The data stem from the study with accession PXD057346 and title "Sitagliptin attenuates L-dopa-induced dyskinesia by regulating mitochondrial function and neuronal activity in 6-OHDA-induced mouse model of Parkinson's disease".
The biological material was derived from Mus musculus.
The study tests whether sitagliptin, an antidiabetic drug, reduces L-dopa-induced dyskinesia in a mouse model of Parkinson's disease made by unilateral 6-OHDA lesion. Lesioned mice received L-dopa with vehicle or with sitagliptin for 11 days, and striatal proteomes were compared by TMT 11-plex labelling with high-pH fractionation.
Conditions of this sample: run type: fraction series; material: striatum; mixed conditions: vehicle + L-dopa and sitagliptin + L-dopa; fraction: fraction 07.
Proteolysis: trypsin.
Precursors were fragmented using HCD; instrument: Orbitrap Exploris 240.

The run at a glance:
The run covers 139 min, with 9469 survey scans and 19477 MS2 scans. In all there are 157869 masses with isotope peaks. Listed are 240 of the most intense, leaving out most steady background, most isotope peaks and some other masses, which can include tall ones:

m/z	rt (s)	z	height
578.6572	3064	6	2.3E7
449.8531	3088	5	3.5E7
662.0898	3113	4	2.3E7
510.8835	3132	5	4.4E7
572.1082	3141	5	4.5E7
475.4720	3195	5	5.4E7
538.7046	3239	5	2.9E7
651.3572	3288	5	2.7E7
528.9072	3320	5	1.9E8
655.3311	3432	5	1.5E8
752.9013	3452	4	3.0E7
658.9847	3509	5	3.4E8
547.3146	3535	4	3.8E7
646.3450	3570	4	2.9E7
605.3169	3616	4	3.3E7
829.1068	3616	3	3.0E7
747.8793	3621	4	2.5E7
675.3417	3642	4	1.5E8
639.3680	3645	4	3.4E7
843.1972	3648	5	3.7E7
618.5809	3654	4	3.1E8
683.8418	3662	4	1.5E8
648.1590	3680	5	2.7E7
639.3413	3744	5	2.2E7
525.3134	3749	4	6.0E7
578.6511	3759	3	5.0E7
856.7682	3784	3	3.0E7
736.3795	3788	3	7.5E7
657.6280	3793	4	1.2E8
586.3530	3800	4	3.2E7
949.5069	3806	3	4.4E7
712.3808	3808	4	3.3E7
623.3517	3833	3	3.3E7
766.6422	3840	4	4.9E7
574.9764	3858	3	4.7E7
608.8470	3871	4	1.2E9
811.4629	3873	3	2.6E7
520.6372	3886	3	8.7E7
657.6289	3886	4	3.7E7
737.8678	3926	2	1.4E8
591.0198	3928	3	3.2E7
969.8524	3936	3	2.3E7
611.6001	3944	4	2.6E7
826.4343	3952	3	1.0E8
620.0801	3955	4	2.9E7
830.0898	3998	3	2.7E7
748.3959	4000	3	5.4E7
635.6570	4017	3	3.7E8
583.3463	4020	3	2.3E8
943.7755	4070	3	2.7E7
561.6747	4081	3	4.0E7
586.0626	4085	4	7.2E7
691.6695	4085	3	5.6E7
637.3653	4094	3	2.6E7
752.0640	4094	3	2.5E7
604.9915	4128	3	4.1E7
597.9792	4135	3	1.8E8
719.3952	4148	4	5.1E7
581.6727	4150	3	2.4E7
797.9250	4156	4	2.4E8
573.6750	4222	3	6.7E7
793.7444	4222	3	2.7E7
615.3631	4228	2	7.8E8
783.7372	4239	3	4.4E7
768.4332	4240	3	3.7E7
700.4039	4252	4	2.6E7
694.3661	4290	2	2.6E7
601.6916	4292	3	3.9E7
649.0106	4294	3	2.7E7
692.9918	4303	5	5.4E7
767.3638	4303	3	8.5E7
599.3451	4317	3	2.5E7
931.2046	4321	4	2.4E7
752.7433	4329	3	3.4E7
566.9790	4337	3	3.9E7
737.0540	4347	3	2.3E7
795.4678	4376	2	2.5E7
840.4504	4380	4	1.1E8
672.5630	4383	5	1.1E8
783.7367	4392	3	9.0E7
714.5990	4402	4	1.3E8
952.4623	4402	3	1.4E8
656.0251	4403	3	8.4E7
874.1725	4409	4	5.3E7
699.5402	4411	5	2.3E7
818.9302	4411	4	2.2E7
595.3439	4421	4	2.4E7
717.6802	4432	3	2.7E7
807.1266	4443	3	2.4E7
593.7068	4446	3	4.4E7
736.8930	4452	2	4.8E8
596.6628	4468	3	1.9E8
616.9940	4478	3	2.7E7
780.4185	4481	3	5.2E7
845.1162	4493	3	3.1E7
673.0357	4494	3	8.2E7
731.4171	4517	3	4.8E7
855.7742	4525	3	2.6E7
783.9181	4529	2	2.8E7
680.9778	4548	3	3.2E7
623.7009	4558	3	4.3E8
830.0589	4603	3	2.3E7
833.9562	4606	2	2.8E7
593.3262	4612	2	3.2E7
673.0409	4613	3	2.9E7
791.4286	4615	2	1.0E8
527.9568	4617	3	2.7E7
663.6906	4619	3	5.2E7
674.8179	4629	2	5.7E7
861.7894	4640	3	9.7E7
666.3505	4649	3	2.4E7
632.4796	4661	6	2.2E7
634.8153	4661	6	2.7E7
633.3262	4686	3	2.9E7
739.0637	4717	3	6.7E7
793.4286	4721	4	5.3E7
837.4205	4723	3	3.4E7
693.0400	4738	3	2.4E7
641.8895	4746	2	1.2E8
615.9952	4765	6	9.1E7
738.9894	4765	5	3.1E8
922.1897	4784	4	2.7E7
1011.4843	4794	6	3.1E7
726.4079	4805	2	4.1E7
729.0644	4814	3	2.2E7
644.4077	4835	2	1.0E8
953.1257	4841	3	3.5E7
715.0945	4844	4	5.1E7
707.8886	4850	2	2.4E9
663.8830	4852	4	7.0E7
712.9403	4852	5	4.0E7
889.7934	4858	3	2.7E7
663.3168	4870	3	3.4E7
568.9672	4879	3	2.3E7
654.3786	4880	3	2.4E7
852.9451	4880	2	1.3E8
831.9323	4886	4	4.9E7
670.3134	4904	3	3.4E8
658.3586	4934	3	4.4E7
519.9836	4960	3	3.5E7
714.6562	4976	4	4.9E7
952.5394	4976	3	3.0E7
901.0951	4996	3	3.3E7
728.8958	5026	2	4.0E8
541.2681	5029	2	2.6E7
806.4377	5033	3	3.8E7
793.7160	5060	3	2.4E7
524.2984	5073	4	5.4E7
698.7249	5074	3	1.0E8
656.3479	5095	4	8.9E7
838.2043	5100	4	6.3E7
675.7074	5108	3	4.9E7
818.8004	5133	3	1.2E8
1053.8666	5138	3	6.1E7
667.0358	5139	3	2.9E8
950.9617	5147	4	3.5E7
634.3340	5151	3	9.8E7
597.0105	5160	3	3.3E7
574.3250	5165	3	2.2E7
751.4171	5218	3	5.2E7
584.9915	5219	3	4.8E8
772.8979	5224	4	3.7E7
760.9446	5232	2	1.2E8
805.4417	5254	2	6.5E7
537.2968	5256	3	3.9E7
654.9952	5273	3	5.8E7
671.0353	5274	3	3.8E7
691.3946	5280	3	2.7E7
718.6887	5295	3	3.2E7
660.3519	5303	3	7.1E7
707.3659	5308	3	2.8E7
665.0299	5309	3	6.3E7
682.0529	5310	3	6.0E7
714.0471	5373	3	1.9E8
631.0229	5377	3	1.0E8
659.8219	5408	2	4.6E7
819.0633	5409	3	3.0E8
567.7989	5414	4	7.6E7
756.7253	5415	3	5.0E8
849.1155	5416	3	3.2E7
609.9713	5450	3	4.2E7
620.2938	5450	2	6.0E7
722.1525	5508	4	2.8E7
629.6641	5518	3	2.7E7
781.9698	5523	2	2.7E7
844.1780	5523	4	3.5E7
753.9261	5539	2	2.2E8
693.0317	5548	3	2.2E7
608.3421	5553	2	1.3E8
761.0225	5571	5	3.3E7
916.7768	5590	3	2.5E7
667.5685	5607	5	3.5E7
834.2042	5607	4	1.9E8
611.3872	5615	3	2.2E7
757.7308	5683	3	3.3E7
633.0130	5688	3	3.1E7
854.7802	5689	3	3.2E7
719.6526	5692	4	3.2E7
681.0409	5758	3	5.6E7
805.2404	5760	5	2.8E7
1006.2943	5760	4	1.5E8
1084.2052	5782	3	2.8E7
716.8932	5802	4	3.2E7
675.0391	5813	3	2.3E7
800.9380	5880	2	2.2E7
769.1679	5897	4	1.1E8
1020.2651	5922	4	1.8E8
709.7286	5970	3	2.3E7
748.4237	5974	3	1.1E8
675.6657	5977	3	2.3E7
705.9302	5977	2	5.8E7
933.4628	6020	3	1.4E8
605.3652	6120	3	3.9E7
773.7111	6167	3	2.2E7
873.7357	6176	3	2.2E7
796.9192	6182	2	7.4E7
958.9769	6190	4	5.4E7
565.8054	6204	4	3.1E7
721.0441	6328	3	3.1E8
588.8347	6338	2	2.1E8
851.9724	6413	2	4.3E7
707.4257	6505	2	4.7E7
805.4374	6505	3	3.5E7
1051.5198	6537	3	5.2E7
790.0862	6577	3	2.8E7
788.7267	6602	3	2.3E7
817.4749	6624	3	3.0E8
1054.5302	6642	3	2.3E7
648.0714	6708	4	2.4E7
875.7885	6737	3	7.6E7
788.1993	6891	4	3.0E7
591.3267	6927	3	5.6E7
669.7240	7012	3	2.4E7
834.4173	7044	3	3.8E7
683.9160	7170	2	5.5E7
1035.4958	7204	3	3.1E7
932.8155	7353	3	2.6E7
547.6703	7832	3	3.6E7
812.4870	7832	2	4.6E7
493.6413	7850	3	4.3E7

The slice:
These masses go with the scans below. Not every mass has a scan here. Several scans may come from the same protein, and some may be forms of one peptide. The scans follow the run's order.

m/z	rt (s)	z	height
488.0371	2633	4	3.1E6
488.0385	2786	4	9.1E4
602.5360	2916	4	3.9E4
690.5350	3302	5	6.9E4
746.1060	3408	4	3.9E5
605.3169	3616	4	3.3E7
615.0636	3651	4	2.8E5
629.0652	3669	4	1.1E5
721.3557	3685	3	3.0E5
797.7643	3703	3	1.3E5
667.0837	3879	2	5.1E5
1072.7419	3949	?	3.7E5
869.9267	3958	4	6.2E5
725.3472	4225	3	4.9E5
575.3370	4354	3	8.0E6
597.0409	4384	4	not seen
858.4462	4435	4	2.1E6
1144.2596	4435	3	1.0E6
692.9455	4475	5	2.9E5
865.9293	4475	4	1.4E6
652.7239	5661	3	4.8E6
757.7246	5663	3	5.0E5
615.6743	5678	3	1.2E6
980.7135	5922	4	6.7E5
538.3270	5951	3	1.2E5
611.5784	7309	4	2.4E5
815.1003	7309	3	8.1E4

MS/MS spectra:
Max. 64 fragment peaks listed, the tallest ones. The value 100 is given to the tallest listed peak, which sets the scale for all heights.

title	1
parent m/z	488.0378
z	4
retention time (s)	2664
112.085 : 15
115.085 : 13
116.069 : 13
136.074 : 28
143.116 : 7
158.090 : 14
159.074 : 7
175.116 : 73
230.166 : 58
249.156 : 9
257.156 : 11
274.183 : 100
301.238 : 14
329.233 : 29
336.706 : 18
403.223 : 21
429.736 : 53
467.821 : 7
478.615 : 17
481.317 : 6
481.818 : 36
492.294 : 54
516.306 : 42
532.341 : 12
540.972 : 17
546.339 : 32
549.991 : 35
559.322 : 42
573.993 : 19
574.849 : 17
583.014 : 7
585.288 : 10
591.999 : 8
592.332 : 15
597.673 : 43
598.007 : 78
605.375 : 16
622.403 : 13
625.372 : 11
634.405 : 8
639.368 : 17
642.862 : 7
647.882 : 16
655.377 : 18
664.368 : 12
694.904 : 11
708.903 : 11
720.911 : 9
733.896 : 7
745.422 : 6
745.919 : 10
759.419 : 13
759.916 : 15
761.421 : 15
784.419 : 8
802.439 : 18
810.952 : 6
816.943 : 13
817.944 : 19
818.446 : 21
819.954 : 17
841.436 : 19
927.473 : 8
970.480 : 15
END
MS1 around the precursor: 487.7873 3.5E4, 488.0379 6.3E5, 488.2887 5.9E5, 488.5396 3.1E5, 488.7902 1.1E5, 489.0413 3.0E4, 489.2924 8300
Interpretation: (+229.16)-VYIK(+229.16)EGERLEVR [99%]
Marked peaks:
175.116 → y1
274.183 → y2
403.223 → y3
516.306 → y4
336.706 → y5++
429.736 → y7++
810.952 → y11++
540.972 → y11+++
329.233 → b1
492.294 → b2
605.375 → b3
481.818 → b4++
546.339 → b5++
574.849 → b6++
639.368 → b7++
478.615 → b8+++
559.322 → b10+++
158.090 → y1-NH3
257.156 → y2-NH3
655.377 → y5-NH3
784.419 → y6-NH3
841.436 → y7-NH3
970.480 → y8-NH3
664.368 → y9-NH3++
720.911 → y10-NH3++
802.439 → y11-NH3++
708.903 → b8-NH3++
301.238 → a1
634.405 → internal-YIK(+229.16)
112.085 → imm(R-NH3)
136.074 → imm(Y)
230.166 → intact tag

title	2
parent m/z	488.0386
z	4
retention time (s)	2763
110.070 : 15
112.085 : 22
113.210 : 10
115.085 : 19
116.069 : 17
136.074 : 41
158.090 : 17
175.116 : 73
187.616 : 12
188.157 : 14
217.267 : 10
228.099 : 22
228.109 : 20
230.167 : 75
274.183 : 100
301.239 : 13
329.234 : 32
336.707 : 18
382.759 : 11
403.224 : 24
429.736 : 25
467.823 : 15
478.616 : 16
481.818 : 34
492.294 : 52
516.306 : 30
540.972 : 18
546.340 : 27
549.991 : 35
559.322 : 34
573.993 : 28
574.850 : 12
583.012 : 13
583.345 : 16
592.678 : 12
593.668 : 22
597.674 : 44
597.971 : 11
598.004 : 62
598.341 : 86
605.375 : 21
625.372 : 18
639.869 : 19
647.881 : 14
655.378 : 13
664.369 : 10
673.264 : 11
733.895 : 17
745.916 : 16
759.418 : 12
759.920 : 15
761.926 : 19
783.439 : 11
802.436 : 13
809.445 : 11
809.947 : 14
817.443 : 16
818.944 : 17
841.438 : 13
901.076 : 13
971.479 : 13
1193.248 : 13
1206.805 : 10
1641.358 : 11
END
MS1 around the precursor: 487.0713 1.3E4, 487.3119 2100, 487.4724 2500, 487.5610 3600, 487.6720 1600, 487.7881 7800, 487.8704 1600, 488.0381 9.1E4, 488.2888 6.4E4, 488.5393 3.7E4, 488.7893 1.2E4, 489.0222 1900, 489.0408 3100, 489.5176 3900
The same precursor as scan 1, but 2 min later. The peaks in common include scan 1's b10+++, y1, y2, y3, y4, y5++, y7++ and y11+++.
Interpretation: (+229.16)-VYIK(+229.16)EGERLEVR [99%]
Marked peaks:
175.116 → y1
274.183 → y2
403.224 → y3
516.306 → y4
336.707 → y5++
429.736 → y7++
540.972 → y11+++
329.234 → b1
492.294 → b2
605.375 → b3
481.818 → b4++
546.340 → b5++
574.850 → b6++
478.616 → b8+++
559.322 → b10+++
158.090 → y1-NH3
655.378 → y5-NH3
783.439 → y6-H2O
841.438 → y7-NH3
664.369 → y9-NH3++
802.436 → y11-NH3++
301.239 → a1
112.085 → imm(R-NH3)
136.074 → imm(Y)
230.167 → intact tag

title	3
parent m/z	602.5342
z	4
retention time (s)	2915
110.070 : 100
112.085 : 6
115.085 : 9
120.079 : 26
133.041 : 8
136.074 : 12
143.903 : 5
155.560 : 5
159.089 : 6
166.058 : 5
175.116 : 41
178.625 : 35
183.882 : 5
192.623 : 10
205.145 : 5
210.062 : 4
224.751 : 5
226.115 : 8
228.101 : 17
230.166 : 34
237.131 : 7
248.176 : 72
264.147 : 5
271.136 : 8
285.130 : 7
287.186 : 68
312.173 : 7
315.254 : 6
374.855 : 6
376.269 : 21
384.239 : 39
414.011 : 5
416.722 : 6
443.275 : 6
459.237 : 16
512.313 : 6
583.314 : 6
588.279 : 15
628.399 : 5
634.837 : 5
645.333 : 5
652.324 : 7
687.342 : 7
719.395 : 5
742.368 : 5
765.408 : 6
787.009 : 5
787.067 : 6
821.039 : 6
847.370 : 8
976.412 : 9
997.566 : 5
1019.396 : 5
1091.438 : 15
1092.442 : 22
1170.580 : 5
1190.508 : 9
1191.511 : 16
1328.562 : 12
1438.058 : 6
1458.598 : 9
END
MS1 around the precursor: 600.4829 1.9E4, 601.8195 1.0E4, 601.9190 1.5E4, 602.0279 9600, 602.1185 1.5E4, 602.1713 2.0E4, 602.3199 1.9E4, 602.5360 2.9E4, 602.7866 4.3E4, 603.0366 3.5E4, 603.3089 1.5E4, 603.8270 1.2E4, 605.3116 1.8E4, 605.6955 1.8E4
Interpretation: (+229.16)-GPPPTNGVMHVDEC(+57.02)VEFHR [99%]
Marked peaks:
175.116 → y1
312.173 → y2
459.237 → y3
588.279 → y4
687.342 → y5
847.370 → y6
976.412 → y7
1091.438 → y8
1190.508 → y9
1458.598 → y11
287.186 → b1
384.239 → b2
237.131 → internal-HV
271.136 → internal-NGV
285.130 → internal-FH
110.070 → imm(H)
112.085 → imm(R-NH3)
120.079 → imm(F)
133.041 → imm(C(cam))
230.166 → intact tag

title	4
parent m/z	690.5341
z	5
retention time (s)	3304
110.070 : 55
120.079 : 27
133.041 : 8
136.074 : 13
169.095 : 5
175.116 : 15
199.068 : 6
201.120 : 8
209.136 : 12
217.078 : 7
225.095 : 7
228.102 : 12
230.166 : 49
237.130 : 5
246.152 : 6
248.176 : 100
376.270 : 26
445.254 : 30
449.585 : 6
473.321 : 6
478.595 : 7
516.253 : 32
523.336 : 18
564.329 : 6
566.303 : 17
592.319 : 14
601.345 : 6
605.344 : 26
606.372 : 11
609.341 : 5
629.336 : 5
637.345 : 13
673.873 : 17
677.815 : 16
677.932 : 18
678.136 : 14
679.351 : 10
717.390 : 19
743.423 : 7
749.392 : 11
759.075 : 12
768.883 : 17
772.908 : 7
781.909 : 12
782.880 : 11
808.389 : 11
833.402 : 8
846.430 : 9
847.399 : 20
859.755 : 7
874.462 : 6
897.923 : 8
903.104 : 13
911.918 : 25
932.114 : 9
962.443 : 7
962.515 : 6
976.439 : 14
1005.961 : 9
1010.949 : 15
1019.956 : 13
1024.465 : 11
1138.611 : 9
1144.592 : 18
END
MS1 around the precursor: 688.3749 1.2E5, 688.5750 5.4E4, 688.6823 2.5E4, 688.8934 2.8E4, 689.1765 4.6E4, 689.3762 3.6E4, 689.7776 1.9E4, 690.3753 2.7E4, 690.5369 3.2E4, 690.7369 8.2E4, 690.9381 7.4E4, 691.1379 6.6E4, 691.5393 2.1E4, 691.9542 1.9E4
Interpretation: no peptide assigned

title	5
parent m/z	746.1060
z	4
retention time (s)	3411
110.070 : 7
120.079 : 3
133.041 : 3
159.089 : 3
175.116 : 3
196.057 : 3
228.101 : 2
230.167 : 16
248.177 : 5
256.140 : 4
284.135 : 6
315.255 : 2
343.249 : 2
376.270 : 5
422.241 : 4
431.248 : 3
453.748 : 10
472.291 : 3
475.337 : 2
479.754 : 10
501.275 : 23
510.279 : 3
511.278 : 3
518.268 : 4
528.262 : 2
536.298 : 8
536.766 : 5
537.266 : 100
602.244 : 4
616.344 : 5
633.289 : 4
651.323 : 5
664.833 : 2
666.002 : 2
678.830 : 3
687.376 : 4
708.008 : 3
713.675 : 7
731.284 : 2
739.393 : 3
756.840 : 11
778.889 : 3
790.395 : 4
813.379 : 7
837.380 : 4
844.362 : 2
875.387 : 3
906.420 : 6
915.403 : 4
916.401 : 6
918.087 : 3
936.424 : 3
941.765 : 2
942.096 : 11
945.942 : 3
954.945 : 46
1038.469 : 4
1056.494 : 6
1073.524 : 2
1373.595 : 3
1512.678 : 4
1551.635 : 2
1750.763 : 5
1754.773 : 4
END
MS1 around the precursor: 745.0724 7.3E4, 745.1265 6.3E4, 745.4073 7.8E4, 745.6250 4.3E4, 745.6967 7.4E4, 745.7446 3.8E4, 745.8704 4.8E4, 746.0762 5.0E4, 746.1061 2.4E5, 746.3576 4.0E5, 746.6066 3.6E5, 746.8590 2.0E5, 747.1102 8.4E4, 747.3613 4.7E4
Interpretation: (+229.16)-LEGSARDDPWLSTC(+57.02)EEVRDC(+57.02)K(+229.16) [99%]
Marked peaks:
376.270 → y1
536.298 → y2
651.323 → y3
453.748 → y5++
518.268 → y6++
1512.678 → y10
756.840 → y10++
813.379 → y11++
906.420 → y12++
954.945 → y13++
837.380 → y19+++
343.249 → b1
472.291 → b2
616.344 → b4
687.376 → b5
422.241 → b6++
479.754 → b7++
1073.524 → b8
537.266 → b8++
678.830 → b10++
778.889 → b12++
1038.469 → b16++
790.395 → y4-NH3
945.942 → y13-H2O++
1056.494 → b8-NH3
528.262 → b8-H2O++
315.255 → a1
256.140 → internal-PW-CO
284.135 → internal-PW
133.041 → imm(C(cam))
159.089 → imm(W)
230.167 → intact tag

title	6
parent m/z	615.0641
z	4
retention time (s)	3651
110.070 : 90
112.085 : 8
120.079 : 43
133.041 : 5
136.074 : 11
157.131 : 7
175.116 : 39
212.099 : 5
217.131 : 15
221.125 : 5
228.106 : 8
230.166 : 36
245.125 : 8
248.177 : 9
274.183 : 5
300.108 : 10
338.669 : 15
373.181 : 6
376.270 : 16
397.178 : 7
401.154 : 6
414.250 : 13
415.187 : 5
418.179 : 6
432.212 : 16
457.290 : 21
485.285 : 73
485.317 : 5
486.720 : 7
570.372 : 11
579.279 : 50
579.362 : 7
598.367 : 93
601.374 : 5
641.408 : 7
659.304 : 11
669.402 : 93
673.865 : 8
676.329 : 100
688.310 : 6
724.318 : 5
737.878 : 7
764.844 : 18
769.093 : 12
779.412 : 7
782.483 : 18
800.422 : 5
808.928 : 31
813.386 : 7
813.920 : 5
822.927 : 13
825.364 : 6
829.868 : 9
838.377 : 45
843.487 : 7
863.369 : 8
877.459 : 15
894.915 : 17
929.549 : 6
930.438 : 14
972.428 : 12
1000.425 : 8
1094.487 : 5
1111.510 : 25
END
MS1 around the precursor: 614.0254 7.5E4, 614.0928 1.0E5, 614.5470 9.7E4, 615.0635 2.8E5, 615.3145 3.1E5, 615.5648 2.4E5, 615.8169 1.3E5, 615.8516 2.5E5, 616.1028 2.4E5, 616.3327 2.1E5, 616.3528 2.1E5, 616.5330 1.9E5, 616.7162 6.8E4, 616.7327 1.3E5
Interpretation: (+229.16)-PSALAIFTC(+57.02)RPNSHPFQER [99%]
Marked peaks:
175.116 → y1
432.212 → y3
579.279 → y4
676.329 → y5
338.669 → y5++
813.386 → y6
1111.510 → y9
764.844 → y12++
838.377 → y13++
894.915 → y14++
930.438 → y15++
414.250 → b2
485.285 → b3
598.367 → b4
669.402 → b5
782.483 → b6
929.549 → b7
673.865 → b10++
779.412 → b12++
822.927 → b13++
415.187 → y3-NH3
659.304 → y5-NH3
1094.487 → y9-NH3
829.868 → y13-NH3++
813.920 → b13-H2O++
457.290 → a3
570.372 → a4
641.408 → a5
212.099 → internal-PN
217.131 → internal-PF-CO
245.125 → internal-PF
373.181 → internal-PFQ
418.179 → internal-TC(+57.02)R
110.070 → imm(H)
112.085 → imm(R-NH3)
120.079 → imm(F)
133.041 → imm(C(cam))
230.166 → intact tag

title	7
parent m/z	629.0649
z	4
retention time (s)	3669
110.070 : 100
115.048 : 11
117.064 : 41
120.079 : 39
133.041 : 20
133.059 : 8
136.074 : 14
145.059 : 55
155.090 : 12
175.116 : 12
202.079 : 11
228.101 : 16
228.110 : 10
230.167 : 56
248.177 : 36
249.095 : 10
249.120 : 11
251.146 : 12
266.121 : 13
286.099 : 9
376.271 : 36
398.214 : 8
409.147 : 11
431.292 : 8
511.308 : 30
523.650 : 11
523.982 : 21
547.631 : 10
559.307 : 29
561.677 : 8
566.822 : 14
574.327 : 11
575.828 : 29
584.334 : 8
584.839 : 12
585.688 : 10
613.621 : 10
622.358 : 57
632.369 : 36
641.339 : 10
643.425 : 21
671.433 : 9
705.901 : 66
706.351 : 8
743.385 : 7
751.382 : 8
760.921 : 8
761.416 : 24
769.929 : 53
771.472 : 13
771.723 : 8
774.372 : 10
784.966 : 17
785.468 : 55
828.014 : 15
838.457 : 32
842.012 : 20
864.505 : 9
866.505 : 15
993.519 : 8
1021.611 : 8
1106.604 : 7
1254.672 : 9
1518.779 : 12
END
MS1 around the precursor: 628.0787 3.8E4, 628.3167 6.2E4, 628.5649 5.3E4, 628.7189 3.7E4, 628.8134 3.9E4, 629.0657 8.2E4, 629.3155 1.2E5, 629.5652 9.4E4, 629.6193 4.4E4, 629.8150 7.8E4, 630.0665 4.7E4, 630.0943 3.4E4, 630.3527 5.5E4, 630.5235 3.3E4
Interpretation: SGGDC(+57.02)TFIHQFLEC(+57.02)QK(+229.16)K(+229.16) [99%]
Marked peaks:
376.271 → y1
431.292 → y3++
1021.611 → y4
511.308 → y4++
575.828 → y5++
632.369 → y6++
705.901 → y7++
769.929 → y8++
838.457 → y9++
559.307 → y9+++
145.059 → b2
202.079 → b3
566.822 → y5-H2O++
760.921 → y8-H2O++
761.416 → y8-NH3++
117.064 → a2
115.048 → internal-GG
249.120 → internal-TF
251.146 → internal-IH
266.121 → internal-HQ
398.214 → internal-FIH
409.147 → internal-C(+57.02)TF
110.070 → imm(H)
120.079 → imm(F)
133.041 → imm(C(cam))
230.167 → intact tag

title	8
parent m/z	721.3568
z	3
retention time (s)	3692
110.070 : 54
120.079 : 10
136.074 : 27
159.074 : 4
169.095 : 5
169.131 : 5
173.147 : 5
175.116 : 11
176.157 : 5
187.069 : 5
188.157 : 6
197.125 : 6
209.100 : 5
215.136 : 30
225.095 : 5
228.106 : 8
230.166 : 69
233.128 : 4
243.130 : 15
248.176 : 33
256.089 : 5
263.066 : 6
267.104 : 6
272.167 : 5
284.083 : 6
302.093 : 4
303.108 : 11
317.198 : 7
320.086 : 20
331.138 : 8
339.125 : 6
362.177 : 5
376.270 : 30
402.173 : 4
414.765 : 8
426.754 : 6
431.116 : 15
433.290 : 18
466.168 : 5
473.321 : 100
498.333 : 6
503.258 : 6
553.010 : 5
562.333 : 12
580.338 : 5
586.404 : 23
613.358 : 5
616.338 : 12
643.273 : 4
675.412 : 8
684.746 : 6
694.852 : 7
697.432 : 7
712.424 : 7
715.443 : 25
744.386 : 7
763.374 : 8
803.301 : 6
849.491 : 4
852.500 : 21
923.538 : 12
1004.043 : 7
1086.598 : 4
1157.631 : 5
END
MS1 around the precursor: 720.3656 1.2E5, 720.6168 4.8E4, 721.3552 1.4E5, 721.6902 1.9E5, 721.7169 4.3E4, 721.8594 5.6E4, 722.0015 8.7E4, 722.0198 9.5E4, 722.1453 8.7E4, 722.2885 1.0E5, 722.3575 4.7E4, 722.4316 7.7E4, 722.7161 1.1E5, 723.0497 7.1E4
Interpretation: IEGDM(+15.99)IVC(+57.02)AAYAHELPK(+229.16) [99%]
Marked peaks:
376.270 → y1
473.321 → y2
586.404 → y3
715.443 → y4
852.500 → y5
426.754 → y5++
923.538 → y6
1086.598 → y7
1157.631 → y8
694.852 → y10++
744.386 → y11++
243.130 → b2
697.432 → y4-H2O
215.136 → a2
159.074 → internal-EG-CO
187.069 → internal-EG
209.100 → internal-AH
263.066 → internal-DM(+15.99)
267.104 → internal-HE
284.083 → internal-EGD-H2O
302.093 → internal-EGD
303.108 → internal-C(+57.02)AA
320.086 → internal-GDM(+15.99)
331.138 → internal-VC(+57.02)A
402.173 → internal-VC(+57.02)AA
466.168 → internal-C(+57.02)AAY
110.070 → imm(H)
136.074 → imm(Y)
230.166 → intact tag

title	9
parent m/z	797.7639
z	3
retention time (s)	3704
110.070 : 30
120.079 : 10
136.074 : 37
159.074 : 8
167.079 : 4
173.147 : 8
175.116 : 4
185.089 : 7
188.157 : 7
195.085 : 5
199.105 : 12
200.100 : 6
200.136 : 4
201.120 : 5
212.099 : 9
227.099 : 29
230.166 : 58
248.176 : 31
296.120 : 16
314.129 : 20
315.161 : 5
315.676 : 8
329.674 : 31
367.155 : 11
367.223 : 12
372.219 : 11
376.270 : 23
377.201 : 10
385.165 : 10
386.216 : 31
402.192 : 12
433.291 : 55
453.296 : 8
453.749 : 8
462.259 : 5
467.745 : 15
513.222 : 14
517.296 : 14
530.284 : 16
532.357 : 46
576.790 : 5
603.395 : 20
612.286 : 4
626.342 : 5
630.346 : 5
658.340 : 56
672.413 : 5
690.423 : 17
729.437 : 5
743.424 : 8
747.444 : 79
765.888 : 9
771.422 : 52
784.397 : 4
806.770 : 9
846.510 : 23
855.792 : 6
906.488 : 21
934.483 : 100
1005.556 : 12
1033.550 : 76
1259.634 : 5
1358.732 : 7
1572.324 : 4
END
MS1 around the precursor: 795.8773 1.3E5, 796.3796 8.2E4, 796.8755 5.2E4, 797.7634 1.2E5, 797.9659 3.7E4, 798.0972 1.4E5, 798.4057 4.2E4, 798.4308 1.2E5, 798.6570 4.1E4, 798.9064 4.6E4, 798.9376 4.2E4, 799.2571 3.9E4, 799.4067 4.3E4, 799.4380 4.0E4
Interpretation: (+229.16)-HYQLYVPESAQVGSAVGK(+229.16) [99%]
Marked peaks:
376.270 → y1
433.291 → y2
532.357 → y3
603.395 → y4
690.423 → y5
747.444 → y6
846.510 → y7
1358.732 → y12
367.223 → b1
530.284 → b2
658.340 → b3
329.674 → b3++
771.422 → b4
386.216 → b4++
934.483 → b5
467.745 → b5++
1033.550 → b6
1259.634 → b8
672.413 → y5-H2O
729.437 → y6-H2O
630.346 → a3
743.424 → a4
906.488 → a5
1005.556 → a6
159.074 → internal-SA
199.105 → internal-PE-CO
200.100 → internal-AQ
227.099 → internal-PE
296.120 → internal-PES-H2O
314.129 → internal-PES
315.161 → internal-VGSA
385.165 → internal-PESA
513.222 → internal-PESAQ
612.286 → internal-PESAQV
110.070 → imm(H)
136.074 → imm(Y)
230.166 → intact tag

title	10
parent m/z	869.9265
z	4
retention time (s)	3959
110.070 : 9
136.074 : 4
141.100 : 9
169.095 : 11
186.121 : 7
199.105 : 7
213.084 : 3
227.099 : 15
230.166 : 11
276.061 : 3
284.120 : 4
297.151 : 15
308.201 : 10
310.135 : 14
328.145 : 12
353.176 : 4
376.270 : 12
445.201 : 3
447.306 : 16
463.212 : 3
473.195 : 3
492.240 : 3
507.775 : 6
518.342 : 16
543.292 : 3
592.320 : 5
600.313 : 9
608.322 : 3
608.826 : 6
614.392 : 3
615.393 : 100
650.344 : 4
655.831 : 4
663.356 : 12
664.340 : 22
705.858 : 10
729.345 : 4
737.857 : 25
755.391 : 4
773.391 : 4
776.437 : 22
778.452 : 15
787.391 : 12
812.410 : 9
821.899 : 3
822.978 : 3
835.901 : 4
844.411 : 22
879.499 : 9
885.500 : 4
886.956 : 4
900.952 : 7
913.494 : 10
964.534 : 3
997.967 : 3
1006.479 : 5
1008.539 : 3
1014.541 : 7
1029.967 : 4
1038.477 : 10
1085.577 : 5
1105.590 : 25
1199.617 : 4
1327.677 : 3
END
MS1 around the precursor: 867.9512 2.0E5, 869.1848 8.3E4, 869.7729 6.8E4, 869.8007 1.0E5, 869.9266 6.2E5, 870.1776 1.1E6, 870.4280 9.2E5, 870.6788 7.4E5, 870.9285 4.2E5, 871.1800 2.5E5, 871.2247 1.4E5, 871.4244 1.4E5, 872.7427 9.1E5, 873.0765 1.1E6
Interpretation: (+229.16)-SFQALHTANQM(+15.99)VNIC(+57.02)DPAQPETYPAAK(+229.16) [99%]
Marked peaks:
376.270 → y1
447.306 → y2
518.342 → y3
615.393 → y4
308.201 → y4++
778.452 → y5
879.499 → y6
1008.539 → y7
1105.590 → y8
592.320 → b3
663.356 → b4
776.437 → b5
913.494 → b6
1014.541 → b7
507.775 → b7++
1085.577 → b8
543.292 → b8++
1199.617 → b9
600.313 → b9++
1327.677 → b10
664.340 → b10++
737.857 → b11++
787.391 → b12++
844.411 → b13++
900.952 → b14++
1038.477 → b16++
608.322 → y9-H2O++
655.831 → b10-NH3++
729.345 → b11-NH3++
835.901 → b13-NH3++
1029.967 → b16-NH3++
885.500 → a6
141.100 → internal-PA-CO
169.095 → internal-PA
199.105 → internal-PE-CO
213.084 → internal-DP
227.099 → internal-PE
276.061 → internal-C(+57.02)D
284.120 → internal-DPA
297.151 → internal-PAQ
310.135 → internal-PET-H2O
328.145 → internal-PET
110.070 → imm(H)
136.074 → imm(Y)
230.166 → intact tag

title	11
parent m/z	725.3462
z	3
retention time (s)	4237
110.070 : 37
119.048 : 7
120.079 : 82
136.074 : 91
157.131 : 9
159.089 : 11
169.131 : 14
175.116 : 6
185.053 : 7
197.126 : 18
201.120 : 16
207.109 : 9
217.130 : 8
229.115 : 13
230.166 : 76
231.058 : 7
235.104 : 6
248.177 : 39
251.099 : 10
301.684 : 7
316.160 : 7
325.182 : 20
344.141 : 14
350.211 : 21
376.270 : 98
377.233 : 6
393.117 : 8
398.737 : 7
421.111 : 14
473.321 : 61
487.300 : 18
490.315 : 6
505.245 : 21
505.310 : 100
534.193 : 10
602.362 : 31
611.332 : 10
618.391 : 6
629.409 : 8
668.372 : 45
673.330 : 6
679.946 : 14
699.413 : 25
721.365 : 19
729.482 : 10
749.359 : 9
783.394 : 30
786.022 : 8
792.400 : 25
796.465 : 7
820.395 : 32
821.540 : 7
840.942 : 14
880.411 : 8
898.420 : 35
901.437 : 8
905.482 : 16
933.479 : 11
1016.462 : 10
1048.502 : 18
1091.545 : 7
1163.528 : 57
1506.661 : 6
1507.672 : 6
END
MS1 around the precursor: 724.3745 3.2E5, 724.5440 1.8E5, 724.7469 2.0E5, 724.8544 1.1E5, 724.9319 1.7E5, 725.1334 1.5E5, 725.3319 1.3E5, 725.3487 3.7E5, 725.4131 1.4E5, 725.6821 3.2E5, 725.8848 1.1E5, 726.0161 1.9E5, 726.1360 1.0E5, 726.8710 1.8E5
Interpretation: FSNRPFALDDLDDYEK(+229.16) [99%]
Marked peaks:
376.270 → y1
505.310 → y2
668.372 → y3
783.394 → y4
898.420 → y5
235.104 → b2
505.245 → b4
749.359 → b6
820.395 → b7
933.479 → b8
1048.502 → b9
1163.528 → b10
1506.661 → b13
487.300 → y2-H2O
880.411 → y5-H2O
207.109 → a2
721.365 → a6
792.400 → a7
905.482 → a8
201.120 → internal-LD-CO
229.115 → internal-LD
231.058 → internal-DD
316.160 → internal-PFA
344.141 → internal-LDD
120.079 → imm(F)
136.074 → imm(Y)
230.166 → intact tag
1507.672 → b13 M+1

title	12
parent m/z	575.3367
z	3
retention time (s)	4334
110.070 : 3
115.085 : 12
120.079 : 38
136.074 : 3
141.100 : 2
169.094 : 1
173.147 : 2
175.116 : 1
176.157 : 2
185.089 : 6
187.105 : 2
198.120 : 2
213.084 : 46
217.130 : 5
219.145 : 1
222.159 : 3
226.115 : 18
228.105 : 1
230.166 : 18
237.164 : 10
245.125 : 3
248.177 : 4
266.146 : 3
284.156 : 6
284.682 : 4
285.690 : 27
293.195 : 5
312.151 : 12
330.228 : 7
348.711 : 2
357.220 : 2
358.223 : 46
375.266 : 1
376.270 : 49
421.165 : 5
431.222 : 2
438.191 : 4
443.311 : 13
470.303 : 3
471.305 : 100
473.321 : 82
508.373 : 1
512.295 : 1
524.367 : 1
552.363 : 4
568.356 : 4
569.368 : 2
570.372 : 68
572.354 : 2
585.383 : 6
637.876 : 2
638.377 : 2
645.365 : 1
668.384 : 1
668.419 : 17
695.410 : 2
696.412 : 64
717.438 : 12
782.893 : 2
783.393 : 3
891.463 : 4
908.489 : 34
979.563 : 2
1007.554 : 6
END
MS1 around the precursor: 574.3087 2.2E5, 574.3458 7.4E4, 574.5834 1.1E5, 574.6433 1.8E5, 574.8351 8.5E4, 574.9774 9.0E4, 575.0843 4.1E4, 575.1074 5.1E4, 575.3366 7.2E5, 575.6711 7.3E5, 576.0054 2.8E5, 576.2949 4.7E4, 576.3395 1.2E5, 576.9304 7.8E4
Interpretation: (+229.16)-QIPQPDVFPPK(+229.16) [99%]
Marked peaks:
376.270 → y1
473.321 → y2
237.164 → y2++
570.372 → y3
285.690 → y3++
717.438 → y4
358.223 → b1
471.305 → b2
568.356 → b3
696.412 → b4
908.489 → b6
1007.554 → b7
552.363 → y3-H2O
891.463 → b6-NH3
330.228 → a1
443.311 → a2
668.419 → a4
979.563 → a7
185.089 → internal-PD-CO
198.120 → internal-PQ-CO
213.084 → internal-PD
217.130 → internal-FP-CO
226.115 → internal-PQ
245.125 → internal-FP
312.151 → internal-PDV
438.191 → internal-PQPD
120.079 → imm(F)
230.166 → intact tag

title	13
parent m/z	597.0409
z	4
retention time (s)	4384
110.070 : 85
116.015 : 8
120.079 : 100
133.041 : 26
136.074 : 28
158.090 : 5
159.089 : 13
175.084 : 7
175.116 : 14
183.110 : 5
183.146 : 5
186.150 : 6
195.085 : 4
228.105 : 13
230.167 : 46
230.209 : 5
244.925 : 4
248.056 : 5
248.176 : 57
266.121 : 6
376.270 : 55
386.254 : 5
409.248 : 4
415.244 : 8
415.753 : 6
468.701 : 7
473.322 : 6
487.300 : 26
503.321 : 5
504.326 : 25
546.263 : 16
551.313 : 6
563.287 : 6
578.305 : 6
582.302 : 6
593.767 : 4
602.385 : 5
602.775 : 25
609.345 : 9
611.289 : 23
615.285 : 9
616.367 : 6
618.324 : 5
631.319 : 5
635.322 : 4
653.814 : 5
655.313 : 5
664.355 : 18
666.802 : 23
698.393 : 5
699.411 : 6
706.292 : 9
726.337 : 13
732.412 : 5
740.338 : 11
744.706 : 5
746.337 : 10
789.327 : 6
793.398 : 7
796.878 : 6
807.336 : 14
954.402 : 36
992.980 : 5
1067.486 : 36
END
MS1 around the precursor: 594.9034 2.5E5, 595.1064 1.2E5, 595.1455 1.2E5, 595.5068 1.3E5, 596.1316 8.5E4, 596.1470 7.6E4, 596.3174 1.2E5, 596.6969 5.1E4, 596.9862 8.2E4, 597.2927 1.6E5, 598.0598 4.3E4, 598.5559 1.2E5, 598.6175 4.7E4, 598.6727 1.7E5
Interpretation: (+229.16)-SGGDC(+57.02)TFIHQFLEC(+57.02)QK(+229.16) [99%]
Marked peaks:
376.270 → y1
504.326 → y2
664.355 → y3
793.398 → y4
546.263 → b4
706.292 → b5
807.336 → b6
954.402 → b7
1067.486 → b8
602.775 → b9++
666.802 → b10++
740.338 → b11++
796.878 → b12++
487.300 → y2-NH3
582.302 → y7-H2O++
789.327 → b6-H2O
593.767 → b9-H2O++
266.121 → internal-HQ
110.070 → imm(H)
120.079 → imm(F)
133.041 → imm(C(cam))
230.167 → intact tag

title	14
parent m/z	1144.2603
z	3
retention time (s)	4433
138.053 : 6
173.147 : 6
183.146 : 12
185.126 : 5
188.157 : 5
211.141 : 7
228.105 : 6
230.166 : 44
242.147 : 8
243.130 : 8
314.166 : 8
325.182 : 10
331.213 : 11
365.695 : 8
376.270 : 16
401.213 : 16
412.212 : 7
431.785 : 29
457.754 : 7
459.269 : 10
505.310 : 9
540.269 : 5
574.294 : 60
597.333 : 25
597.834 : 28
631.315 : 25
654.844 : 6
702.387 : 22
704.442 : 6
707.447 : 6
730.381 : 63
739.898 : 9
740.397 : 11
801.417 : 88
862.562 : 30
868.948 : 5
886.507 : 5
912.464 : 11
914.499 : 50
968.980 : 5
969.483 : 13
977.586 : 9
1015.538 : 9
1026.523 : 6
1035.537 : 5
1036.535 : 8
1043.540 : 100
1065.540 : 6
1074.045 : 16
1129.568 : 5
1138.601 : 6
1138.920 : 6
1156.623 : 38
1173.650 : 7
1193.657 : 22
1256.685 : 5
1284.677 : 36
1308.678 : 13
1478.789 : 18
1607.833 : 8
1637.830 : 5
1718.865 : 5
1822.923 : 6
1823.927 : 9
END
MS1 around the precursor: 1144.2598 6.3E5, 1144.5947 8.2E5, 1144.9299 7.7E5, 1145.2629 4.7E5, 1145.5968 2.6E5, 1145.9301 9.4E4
Interpretation: (+229.16)-TQDGVALEIQPLNSQEGLDSEDK(+229.16)EK(+229.16) [99%]
Marked peaks:
376.270 → y1
505.310 → y2
862.562 → y3
431.785 → y3++
977.586 → y4
1193.657 → y6
597.333 → y6++
1308.678 → y7
654.844 → y7++
1478.789 → y9
739.898 → y9++
1607.833 → y10
1822.923 → y12
968.980 → y13++
1074.045 → y15++
331.213 → b1
459.269 → b2
574.294 → b3
631.315 → b4
730.381 → b5
801.417 → b6
914.499 → b7
1043.540 → b8
1156.623 → b9
1284.677 → b10
1823.927 → b15
702.387 → y8-H2O++
1718.865 → y11-NH3
1065.540 → y15-NH3++
1129.568 → y16-NH3++
1026.523 → b8-NH3
886.507 → a7
1256.685 → a10
183.146 → internal-PL-CO
185.126 → internal-AL
211.141 → internal-PL
242.147 → internal-IQ
243.130 → internal-LE
314.166 → internal-ALE
325.182 → internal-PLN
412.212 → internal-PLNS
540.269 → internal-PLNSQ
230.166 → intact tag
597.834 → y6++ M+1
740.397 → y9++ M+1

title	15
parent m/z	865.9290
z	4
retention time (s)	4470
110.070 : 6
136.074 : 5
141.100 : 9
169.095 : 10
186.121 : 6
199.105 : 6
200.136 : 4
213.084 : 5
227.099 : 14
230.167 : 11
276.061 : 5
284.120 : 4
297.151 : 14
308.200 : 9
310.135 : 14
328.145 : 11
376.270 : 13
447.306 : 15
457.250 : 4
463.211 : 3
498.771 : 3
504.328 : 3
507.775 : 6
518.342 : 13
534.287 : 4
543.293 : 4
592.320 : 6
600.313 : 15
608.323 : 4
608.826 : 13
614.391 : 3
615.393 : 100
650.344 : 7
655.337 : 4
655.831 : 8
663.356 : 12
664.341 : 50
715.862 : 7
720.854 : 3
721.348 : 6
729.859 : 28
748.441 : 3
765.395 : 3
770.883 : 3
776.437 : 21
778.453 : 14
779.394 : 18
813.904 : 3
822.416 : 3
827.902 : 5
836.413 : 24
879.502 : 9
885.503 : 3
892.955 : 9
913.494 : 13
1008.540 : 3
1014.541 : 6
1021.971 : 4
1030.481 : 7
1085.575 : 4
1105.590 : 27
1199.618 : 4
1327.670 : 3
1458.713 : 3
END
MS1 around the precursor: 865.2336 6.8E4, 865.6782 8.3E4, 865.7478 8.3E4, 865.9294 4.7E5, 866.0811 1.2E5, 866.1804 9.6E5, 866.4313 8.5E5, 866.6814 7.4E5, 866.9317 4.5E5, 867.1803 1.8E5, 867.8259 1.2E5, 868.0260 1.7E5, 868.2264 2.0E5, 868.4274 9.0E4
Relative to scan 10, this peptide measures about 15.99 Da lighter. Shared peaks include that scan's y2, y3, y4, y4++, y5, y6, y7 and y8. Moved by the same mass, divided by the ion's charge: that scan's b11++ to 729.859, b12++ to 779.394, b13++ to 836.413, b14++ to 892.955, b16++ to 1030.481.
Interpretation: (+229.16)-SFQALHTANQMVNIC(+57.02)DPAQPETYPAAK(+229.16) [99%]
Marked peaks:
376.270 → y1
447.306 → y2
518.342 → y3
615.393 → y4
308.200 → y4++
778.453 → y5
879.502 → y6
1008.540 → y7
1105.590 → y8
592.320 → b3
663.356 → b4
776.437 → b5
913.494 → b6
457.250 → b6++
1014.541 → b7
507.775 → b7++
1085.575 → b8
543.293 → b8++
1199.618 → b9
600.313 → b9++
1327.670 → b10
664.341 → b10++
1458.713 → b11
729.859 → b11++
779.394 → b12++
836.413 → b13++
892.955 → b14++
1030.481 → b16++
608.323 → y9-H2O++
498.771 → b7-H2O++
534.287 → b8-H2O++
655.337 → b10-H2O++
655.831 → b10-NH3++
720.854 → b11-H2O++
721.348 → b11-NH3++
770.883 → b12-NH3++
827.902 → b13-NH3++
1021.971 → b16-NH3++
748.441 → a5
885.503 → a6
141.100 → internal-PA-CO
169.095 → internal-PA
199.105 → internal-PE-CO
213.084 → internal-DP
227.099 → internal-PE
276.061 → internal-C(+57.02)D
284.120 → internal-DPA
297.151 → internal-PAQ
310.135 → internal-PET-H2O
328.145 → internal-PET
110.070 → imm(H)
136.074 → imm(Y)
230.167 → intact tag

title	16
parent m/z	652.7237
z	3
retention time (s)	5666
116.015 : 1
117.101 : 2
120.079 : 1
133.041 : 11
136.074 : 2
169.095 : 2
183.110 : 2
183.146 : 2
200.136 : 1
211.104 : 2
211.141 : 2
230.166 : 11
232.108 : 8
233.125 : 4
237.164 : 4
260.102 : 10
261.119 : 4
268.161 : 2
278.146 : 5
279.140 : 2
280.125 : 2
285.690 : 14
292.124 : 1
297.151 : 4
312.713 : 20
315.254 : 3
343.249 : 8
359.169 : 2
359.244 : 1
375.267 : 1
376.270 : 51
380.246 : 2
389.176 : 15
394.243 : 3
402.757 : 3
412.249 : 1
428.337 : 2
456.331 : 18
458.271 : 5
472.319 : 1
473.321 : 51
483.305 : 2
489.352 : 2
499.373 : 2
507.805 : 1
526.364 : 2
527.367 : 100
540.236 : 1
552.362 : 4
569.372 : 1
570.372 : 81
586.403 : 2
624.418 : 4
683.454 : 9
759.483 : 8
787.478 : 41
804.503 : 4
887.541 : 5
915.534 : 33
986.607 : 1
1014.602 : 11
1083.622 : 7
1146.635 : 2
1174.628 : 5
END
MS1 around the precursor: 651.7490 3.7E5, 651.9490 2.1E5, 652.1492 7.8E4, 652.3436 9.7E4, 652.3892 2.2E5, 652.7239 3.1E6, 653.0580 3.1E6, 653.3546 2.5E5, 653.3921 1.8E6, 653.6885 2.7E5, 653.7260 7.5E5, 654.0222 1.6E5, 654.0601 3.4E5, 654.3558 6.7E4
Interpretation: (+229.16)-LLAPYQVC(+57.02)VIPPK(+229.16) [99%]
Marked peaks:
376.270 → y1
473.321 → y2
237.164 → y2++
570.372 → y3
285.690 → y3++
683.454 → y4
343.249 → b1
456.331 → b2
527.367 → b3
624.418 → b4
787.478 → b5
915.534 → b6
1014.602 → b7
1174.628 → b8
359.244 → y1-NH3
552.362 → y3-H2O
315.254 → a1
428.337 → a2
499.373 → a3
759.483 → a5
887.541 → a6
986.607 → a7
1146.635 → a8
169.095 → internal-AP
183.146 → internal-IP-CO
211.141 → internal-IP
232.108 → internal-VC(+57.02)-CO
233.125 → internal-PY-CO
260.102 → internal-VC(+57.02)
261.119 → internal-PY
292.124 → internal-YQ
359.169 → internal-VC(+57.02)V
389.176 → internal-PYQ
133.041 → imm(C(cam))
136.074 → imm(Y)
230.166 → intact tag

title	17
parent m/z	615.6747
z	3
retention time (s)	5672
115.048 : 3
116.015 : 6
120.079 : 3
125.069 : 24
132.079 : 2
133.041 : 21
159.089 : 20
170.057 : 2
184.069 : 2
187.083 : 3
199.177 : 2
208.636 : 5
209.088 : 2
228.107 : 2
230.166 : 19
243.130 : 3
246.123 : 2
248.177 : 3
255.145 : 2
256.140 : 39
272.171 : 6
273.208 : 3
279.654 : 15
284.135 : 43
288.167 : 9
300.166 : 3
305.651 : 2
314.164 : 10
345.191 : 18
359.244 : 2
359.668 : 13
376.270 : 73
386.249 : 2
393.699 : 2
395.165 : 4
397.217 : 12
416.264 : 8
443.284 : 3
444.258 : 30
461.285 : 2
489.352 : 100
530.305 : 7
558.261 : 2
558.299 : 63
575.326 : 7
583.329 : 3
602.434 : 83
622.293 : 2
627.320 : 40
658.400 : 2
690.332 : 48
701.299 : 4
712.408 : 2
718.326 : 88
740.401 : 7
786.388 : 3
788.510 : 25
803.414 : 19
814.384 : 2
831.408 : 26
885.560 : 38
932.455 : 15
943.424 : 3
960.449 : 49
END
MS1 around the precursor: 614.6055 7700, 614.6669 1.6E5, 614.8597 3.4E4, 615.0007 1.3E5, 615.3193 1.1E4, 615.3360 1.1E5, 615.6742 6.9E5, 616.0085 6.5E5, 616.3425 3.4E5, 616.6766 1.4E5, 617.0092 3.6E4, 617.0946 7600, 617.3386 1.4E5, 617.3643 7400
Interpretation: (+229.16)-DVNC(+57.02)LEPWLIK(+229.16) [99%]
Marked peaks:
376.270 → y1
489.352 → y2
602.434 → y3
788.510 → y4
885.560 → y5
443.284 → y5++
345.191 → b1
444.258 → b2
558.299 → b3
718.326 → b4
831.408 → b5
960.449 → b6
359.244 → y1-NH3
386.249 → y4-NH3++
701.299 → b4-NH3
814.384 → b5-NH3
943.424 → b6-NH3
416.264 → a2
530.305 → a3
690.332 → a4
803.414 → a5
932.455 → a6
243.130 → internal-LE
256.140 → internal-PW-CO
272.171 → internal-WL-CO
284.135 → internal-PW
300.166 → internal-WL
397.217 → internal-PWL
133.041 → imm(C(cam))
159.089 → imm(W)
230.166 → intact tag

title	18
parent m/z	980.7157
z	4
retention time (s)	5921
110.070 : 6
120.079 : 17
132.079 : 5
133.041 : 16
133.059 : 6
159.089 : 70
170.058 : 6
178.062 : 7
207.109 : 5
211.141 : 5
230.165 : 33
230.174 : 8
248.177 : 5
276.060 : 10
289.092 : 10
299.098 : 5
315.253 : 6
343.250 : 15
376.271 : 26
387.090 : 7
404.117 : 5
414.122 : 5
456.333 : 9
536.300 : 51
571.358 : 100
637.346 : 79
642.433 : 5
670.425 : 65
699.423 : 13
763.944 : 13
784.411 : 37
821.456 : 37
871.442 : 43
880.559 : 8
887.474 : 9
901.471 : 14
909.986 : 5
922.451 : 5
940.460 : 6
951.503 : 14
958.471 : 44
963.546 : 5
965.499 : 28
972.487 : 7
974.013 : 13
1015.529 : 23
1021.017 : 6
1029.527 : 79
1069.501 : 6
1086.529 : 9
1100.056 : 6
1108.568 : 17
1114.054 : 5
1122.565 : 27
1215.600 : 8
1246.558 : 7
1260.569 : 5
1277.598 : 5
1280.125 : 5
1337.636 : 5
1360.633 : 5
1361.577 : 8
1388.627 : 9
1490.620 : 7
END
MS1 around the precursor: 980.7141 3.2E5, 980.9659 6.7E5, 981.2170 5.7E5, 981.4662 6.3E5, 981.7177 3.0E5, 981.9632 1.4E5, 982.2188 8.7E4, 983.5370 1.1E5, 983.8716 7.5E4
Interpretation: (+229.16)-ILDVPLC(+57.02)K(+229.16)EDC(+57.02)QQWWEDC(+57.02)QSSFTC(+57.02)K(+229.16) [99%]
Marked peaks:
376.271 → y1
536.300 → y2
637.346 → y3
784.411 → y4
871.442 → y5
958.471 → y6
1086.529 → y7
1246.558 → y8
1361.577 → y9
1490.620 → y10
343.250 → b1
456.333 → b2
571.358 → b3
670.425 → b4
880.559 → b6
699.423 → b8++
763.944 → b9++
821.456 → b10++
901.471 → b11++
965.499 → b12++
1029.527 → b13++
1122.565 → b14++
1215.600 → b15++
1280.125 → b16++
1337.636 → b17++
940.460 → y6-H2O
1069.501 → y7-NH3
1021.017 → b13-NH3++
1114.054 → b14-NH3++
315.253 → a1
642.433 → a4
211.141 → internal-PL
276.060 → internal-DC(+57.02)
289.092 → internal-C(+57.02)Q
404.117 → internal-DC(+57.02)Q
972.487 → internal-PLC(+57.02)K(+229.16)ED
120.079 → imm(F)
133.041 → imm(C(cam))
159.089 → imm(W)
230.165 → intact tag

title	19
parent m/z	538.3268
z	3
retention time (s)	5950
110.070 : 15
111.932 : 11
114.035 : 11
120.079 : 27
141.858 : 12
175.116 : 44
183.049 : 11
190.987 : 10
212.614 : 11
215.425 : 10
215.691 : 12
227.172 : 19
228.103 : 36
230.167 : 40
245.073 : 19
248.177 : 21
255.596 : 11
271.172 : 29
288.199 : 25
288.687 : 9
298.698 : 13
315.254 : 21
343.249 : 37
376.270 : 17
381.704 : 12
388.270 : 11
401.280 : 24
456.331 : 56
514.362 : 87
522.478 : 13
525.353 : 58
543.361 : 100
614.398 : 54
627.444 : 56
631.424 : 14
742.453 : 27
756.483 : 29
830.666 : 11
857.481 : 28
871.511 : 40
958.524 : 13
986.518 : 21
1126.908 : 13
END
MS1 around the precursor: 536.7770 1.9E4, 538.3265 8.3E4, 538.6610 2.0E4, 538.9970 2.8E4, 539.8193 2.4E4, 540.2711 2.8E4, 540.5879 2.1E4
Interpretation: (+229.16)-LLSAQDEILLLR [99%]
Marked peaks:
175.116 → y1
288.199 → y2
401.280 → y3
514.362 → y4
627.444 → y5
756.483 → y6
871.511 → y7
343.249 → b1
456.331 → b2
543.361 → b3
614.398 → b4
742.453 → b5
857.481 → b6
986.518 → b7
271.172 → y2-NH3
525.353 → b3-H2O
315.254 → a1
958.524 → a7
227.172 → internal-IL
245.073 → internal-DE
230.167 → intact tag

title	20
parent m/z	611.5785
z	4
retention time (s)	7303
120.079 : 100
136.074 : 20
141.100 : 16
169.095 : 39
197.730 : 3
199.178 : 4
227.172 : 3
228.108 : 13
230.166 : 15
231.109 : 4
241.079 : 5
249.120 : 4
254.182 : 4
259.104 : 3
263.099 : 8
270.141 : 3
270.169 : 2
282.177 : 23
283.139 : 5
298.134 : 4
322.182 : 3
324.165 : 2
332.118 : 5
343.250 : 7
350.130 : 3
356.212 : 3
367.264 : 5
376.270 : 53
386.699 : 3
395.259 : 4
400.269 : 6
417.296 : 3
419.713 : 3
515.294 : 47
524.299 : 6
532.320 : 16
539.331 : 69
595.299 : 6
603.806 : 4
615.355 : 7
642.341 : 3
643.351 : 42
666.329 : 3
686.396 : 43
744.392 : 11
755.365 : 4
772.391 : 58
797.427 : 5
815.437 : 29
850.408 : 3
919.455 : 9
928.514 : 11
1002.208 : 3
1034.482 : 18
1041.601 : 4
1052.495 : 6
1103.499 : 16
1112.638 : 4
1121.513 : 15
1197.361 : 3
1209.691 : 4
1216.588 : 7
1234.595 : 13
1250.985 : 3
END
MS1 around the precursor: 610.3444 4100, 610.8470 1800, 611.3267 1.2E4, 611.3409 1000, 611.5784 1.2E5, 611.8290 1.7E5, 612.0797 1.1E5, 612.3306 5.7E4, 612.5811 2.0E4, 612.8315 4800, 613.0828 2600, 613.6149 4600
Interpretation: (+229.16)-IGDQEFDSLPALLEFYK(+229.16) [99%]
Marked peaks:
376.270 → y1
539.331 → y2
270.169 → y2++
686.396 → y3
815.437 → y4
928.514 → y5
1041.601 → y6
1112.638 → y7
1209.691 → y8
343.250 → b1
400.269 → b2
515.294 → b3
643.351 → b4
772.391 → b5
919.455 → b6
1034.482 → b7
1121.513 → b8
1234.595 → b9
797.427 → y4-H2O
755.365 → b5-NH3
1103.499 → b8-H2O
1216.588 → b9-H2O
615.355 → a4
744.392 → a5
141.100 → internal-PA-CO
169.095 → internal-PA
199.178 → internal-LL-CO
227.172 → internal-LL
263.099 → internal-FD
282.177 → internal-LPA
332.118 → internal-FDS-H2O
350.130 → internal-FDS
356.212 → internal-LLE
395.259 → internal-LPAL
524.299 → internal-PALLE
120.079 → imm(F)
136.074 → imm(Y)
230.166 → intact tag

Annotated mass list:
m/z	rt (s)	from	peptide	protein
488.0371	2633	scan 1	(+229.16)-VYIK(+229.16)EGERLEVR	Cyfip2
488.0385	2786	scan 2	(+229.16)-VYIK(+229.16)EGERLEVR	Cyfip2
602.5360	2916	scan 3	(+229.16)-GPPPTNGVMHVDEC(+57.02)VEFHR	Cyfip2
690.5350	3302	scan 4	unknown	-
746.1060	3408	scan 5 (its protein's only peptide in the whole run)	(+229.16)-LEGSARDDPWLSTC(+57.02)EEVRDC(+57.02)K(+229.16)	Zfp180 (rests on one peptide)
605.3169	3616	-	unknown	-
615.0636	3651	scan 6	(+229.16)-PSALAIFTC(+57.02)RPNSHPFQER	Slmap
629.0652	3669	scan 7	SGGDC(+57.02)TFIHQFLEC(+57.02)QK(+229.16)K(+229.16)	Slmap
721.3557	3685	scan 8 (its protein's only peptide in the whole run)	IEGDM(+15.99)IVC(+57.02)AAYAHELPK(+229.16)	Rpl5 (rests on one peptide)
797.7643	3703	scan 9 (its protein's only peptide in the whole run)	(+229.16)-HYQLYVPESAQVGSAVGK(+229.16)	Cdh18 (rests on one peptide)
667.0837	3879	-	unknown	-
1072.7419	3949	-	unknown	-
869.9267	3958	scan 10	(+229.16)-SFQALHTANQM(+15.99)VNIC(+57.02)DPAQPETYPAAK(+229.16)	Man2c1
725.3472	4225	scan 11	FSNRPFALDDLDDYEK(+229.16)	Ttll12
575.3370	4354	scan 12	(+229.16)-QIPQPDVFPPK(+229.16)	Atp2b4
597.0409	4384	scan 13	(+229.16)-SGGDC(+57.02)TFIHQFLEC(+57.02)QK(+229.16)	Slmap
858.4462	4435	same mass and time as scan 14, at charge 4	(+229.16)-TQDGVALEIQPLNSQEGLDSEDK(+229.16)EK(+229.16)	Atp2b4
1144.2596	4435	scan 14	(+229.16)-TQDGVALEIQPLNSQEGLDSEDK(+229.16)EK(+229.16)	Atp2b4
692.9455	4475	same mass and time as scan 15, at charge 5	(+229.16)-SFQALHTANQMVNIC(+57.02)DPAQPETYPAAK(+229.16)	Man2c1
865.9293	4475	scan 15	(+229.16)-SFQALHTANQMVNIC(+57.02)DPAQPETYPAAK(+229.16)	Man2c1
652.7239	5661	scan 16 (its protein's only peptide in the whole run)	(+229.16)-LLAPYQVC(+57.02)VIPPK(+229.16)	Pars2 (rests on one peptide)
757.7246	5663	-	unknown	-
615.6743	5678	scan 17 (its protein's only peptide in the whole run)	(+229.16)-DVNC(+57.02)LEPWLIK(+229.16)	Ythdc2 (rests on one peptide)
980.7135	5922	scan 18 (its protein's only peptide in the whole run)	(+229.16)-ILDVPLC(+57.02)K(+229.16)EDC(+57.02)QQWWEDC(+57.02)QSSFTC(+57.02)K(+229.16)	Folr1 (rests on one peptide)
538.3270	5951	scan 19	(+229.16)-LLSAQDEILLLR	Slmap
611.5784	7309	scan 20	(+229.16)-IGDQEFDSLPALLEFYK(+229.16)	Crk
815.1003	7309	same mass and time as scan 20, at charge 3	(+229.16)-IGDQEFDSLPALLEFYK(+229.16)	Crk

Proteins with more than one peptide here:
- Scans 1, 2 and 3: 2 peptides of Cytoplasmic FMR1-interacting protein 2 (Cyfip2, Q5SQX6). These scans cover residues 1034-1045 and 1110-1128 of its 1253 residues.
- Scans 6, 7, 13 and 19: 4 peptides of Sarcolemmal membrane-associated protein (Slmap, Q3URD3). These scans cover residues 2-20, 419-435 and 594-605 of its 845 residues.
- Scans 12 and 14: 2 peptides of Plasma membrane calcium-transporting ATPase 4 (Atp2b4, Q6Q477). These scans cover residues 316-340 and 490-500 of its 1205 residues.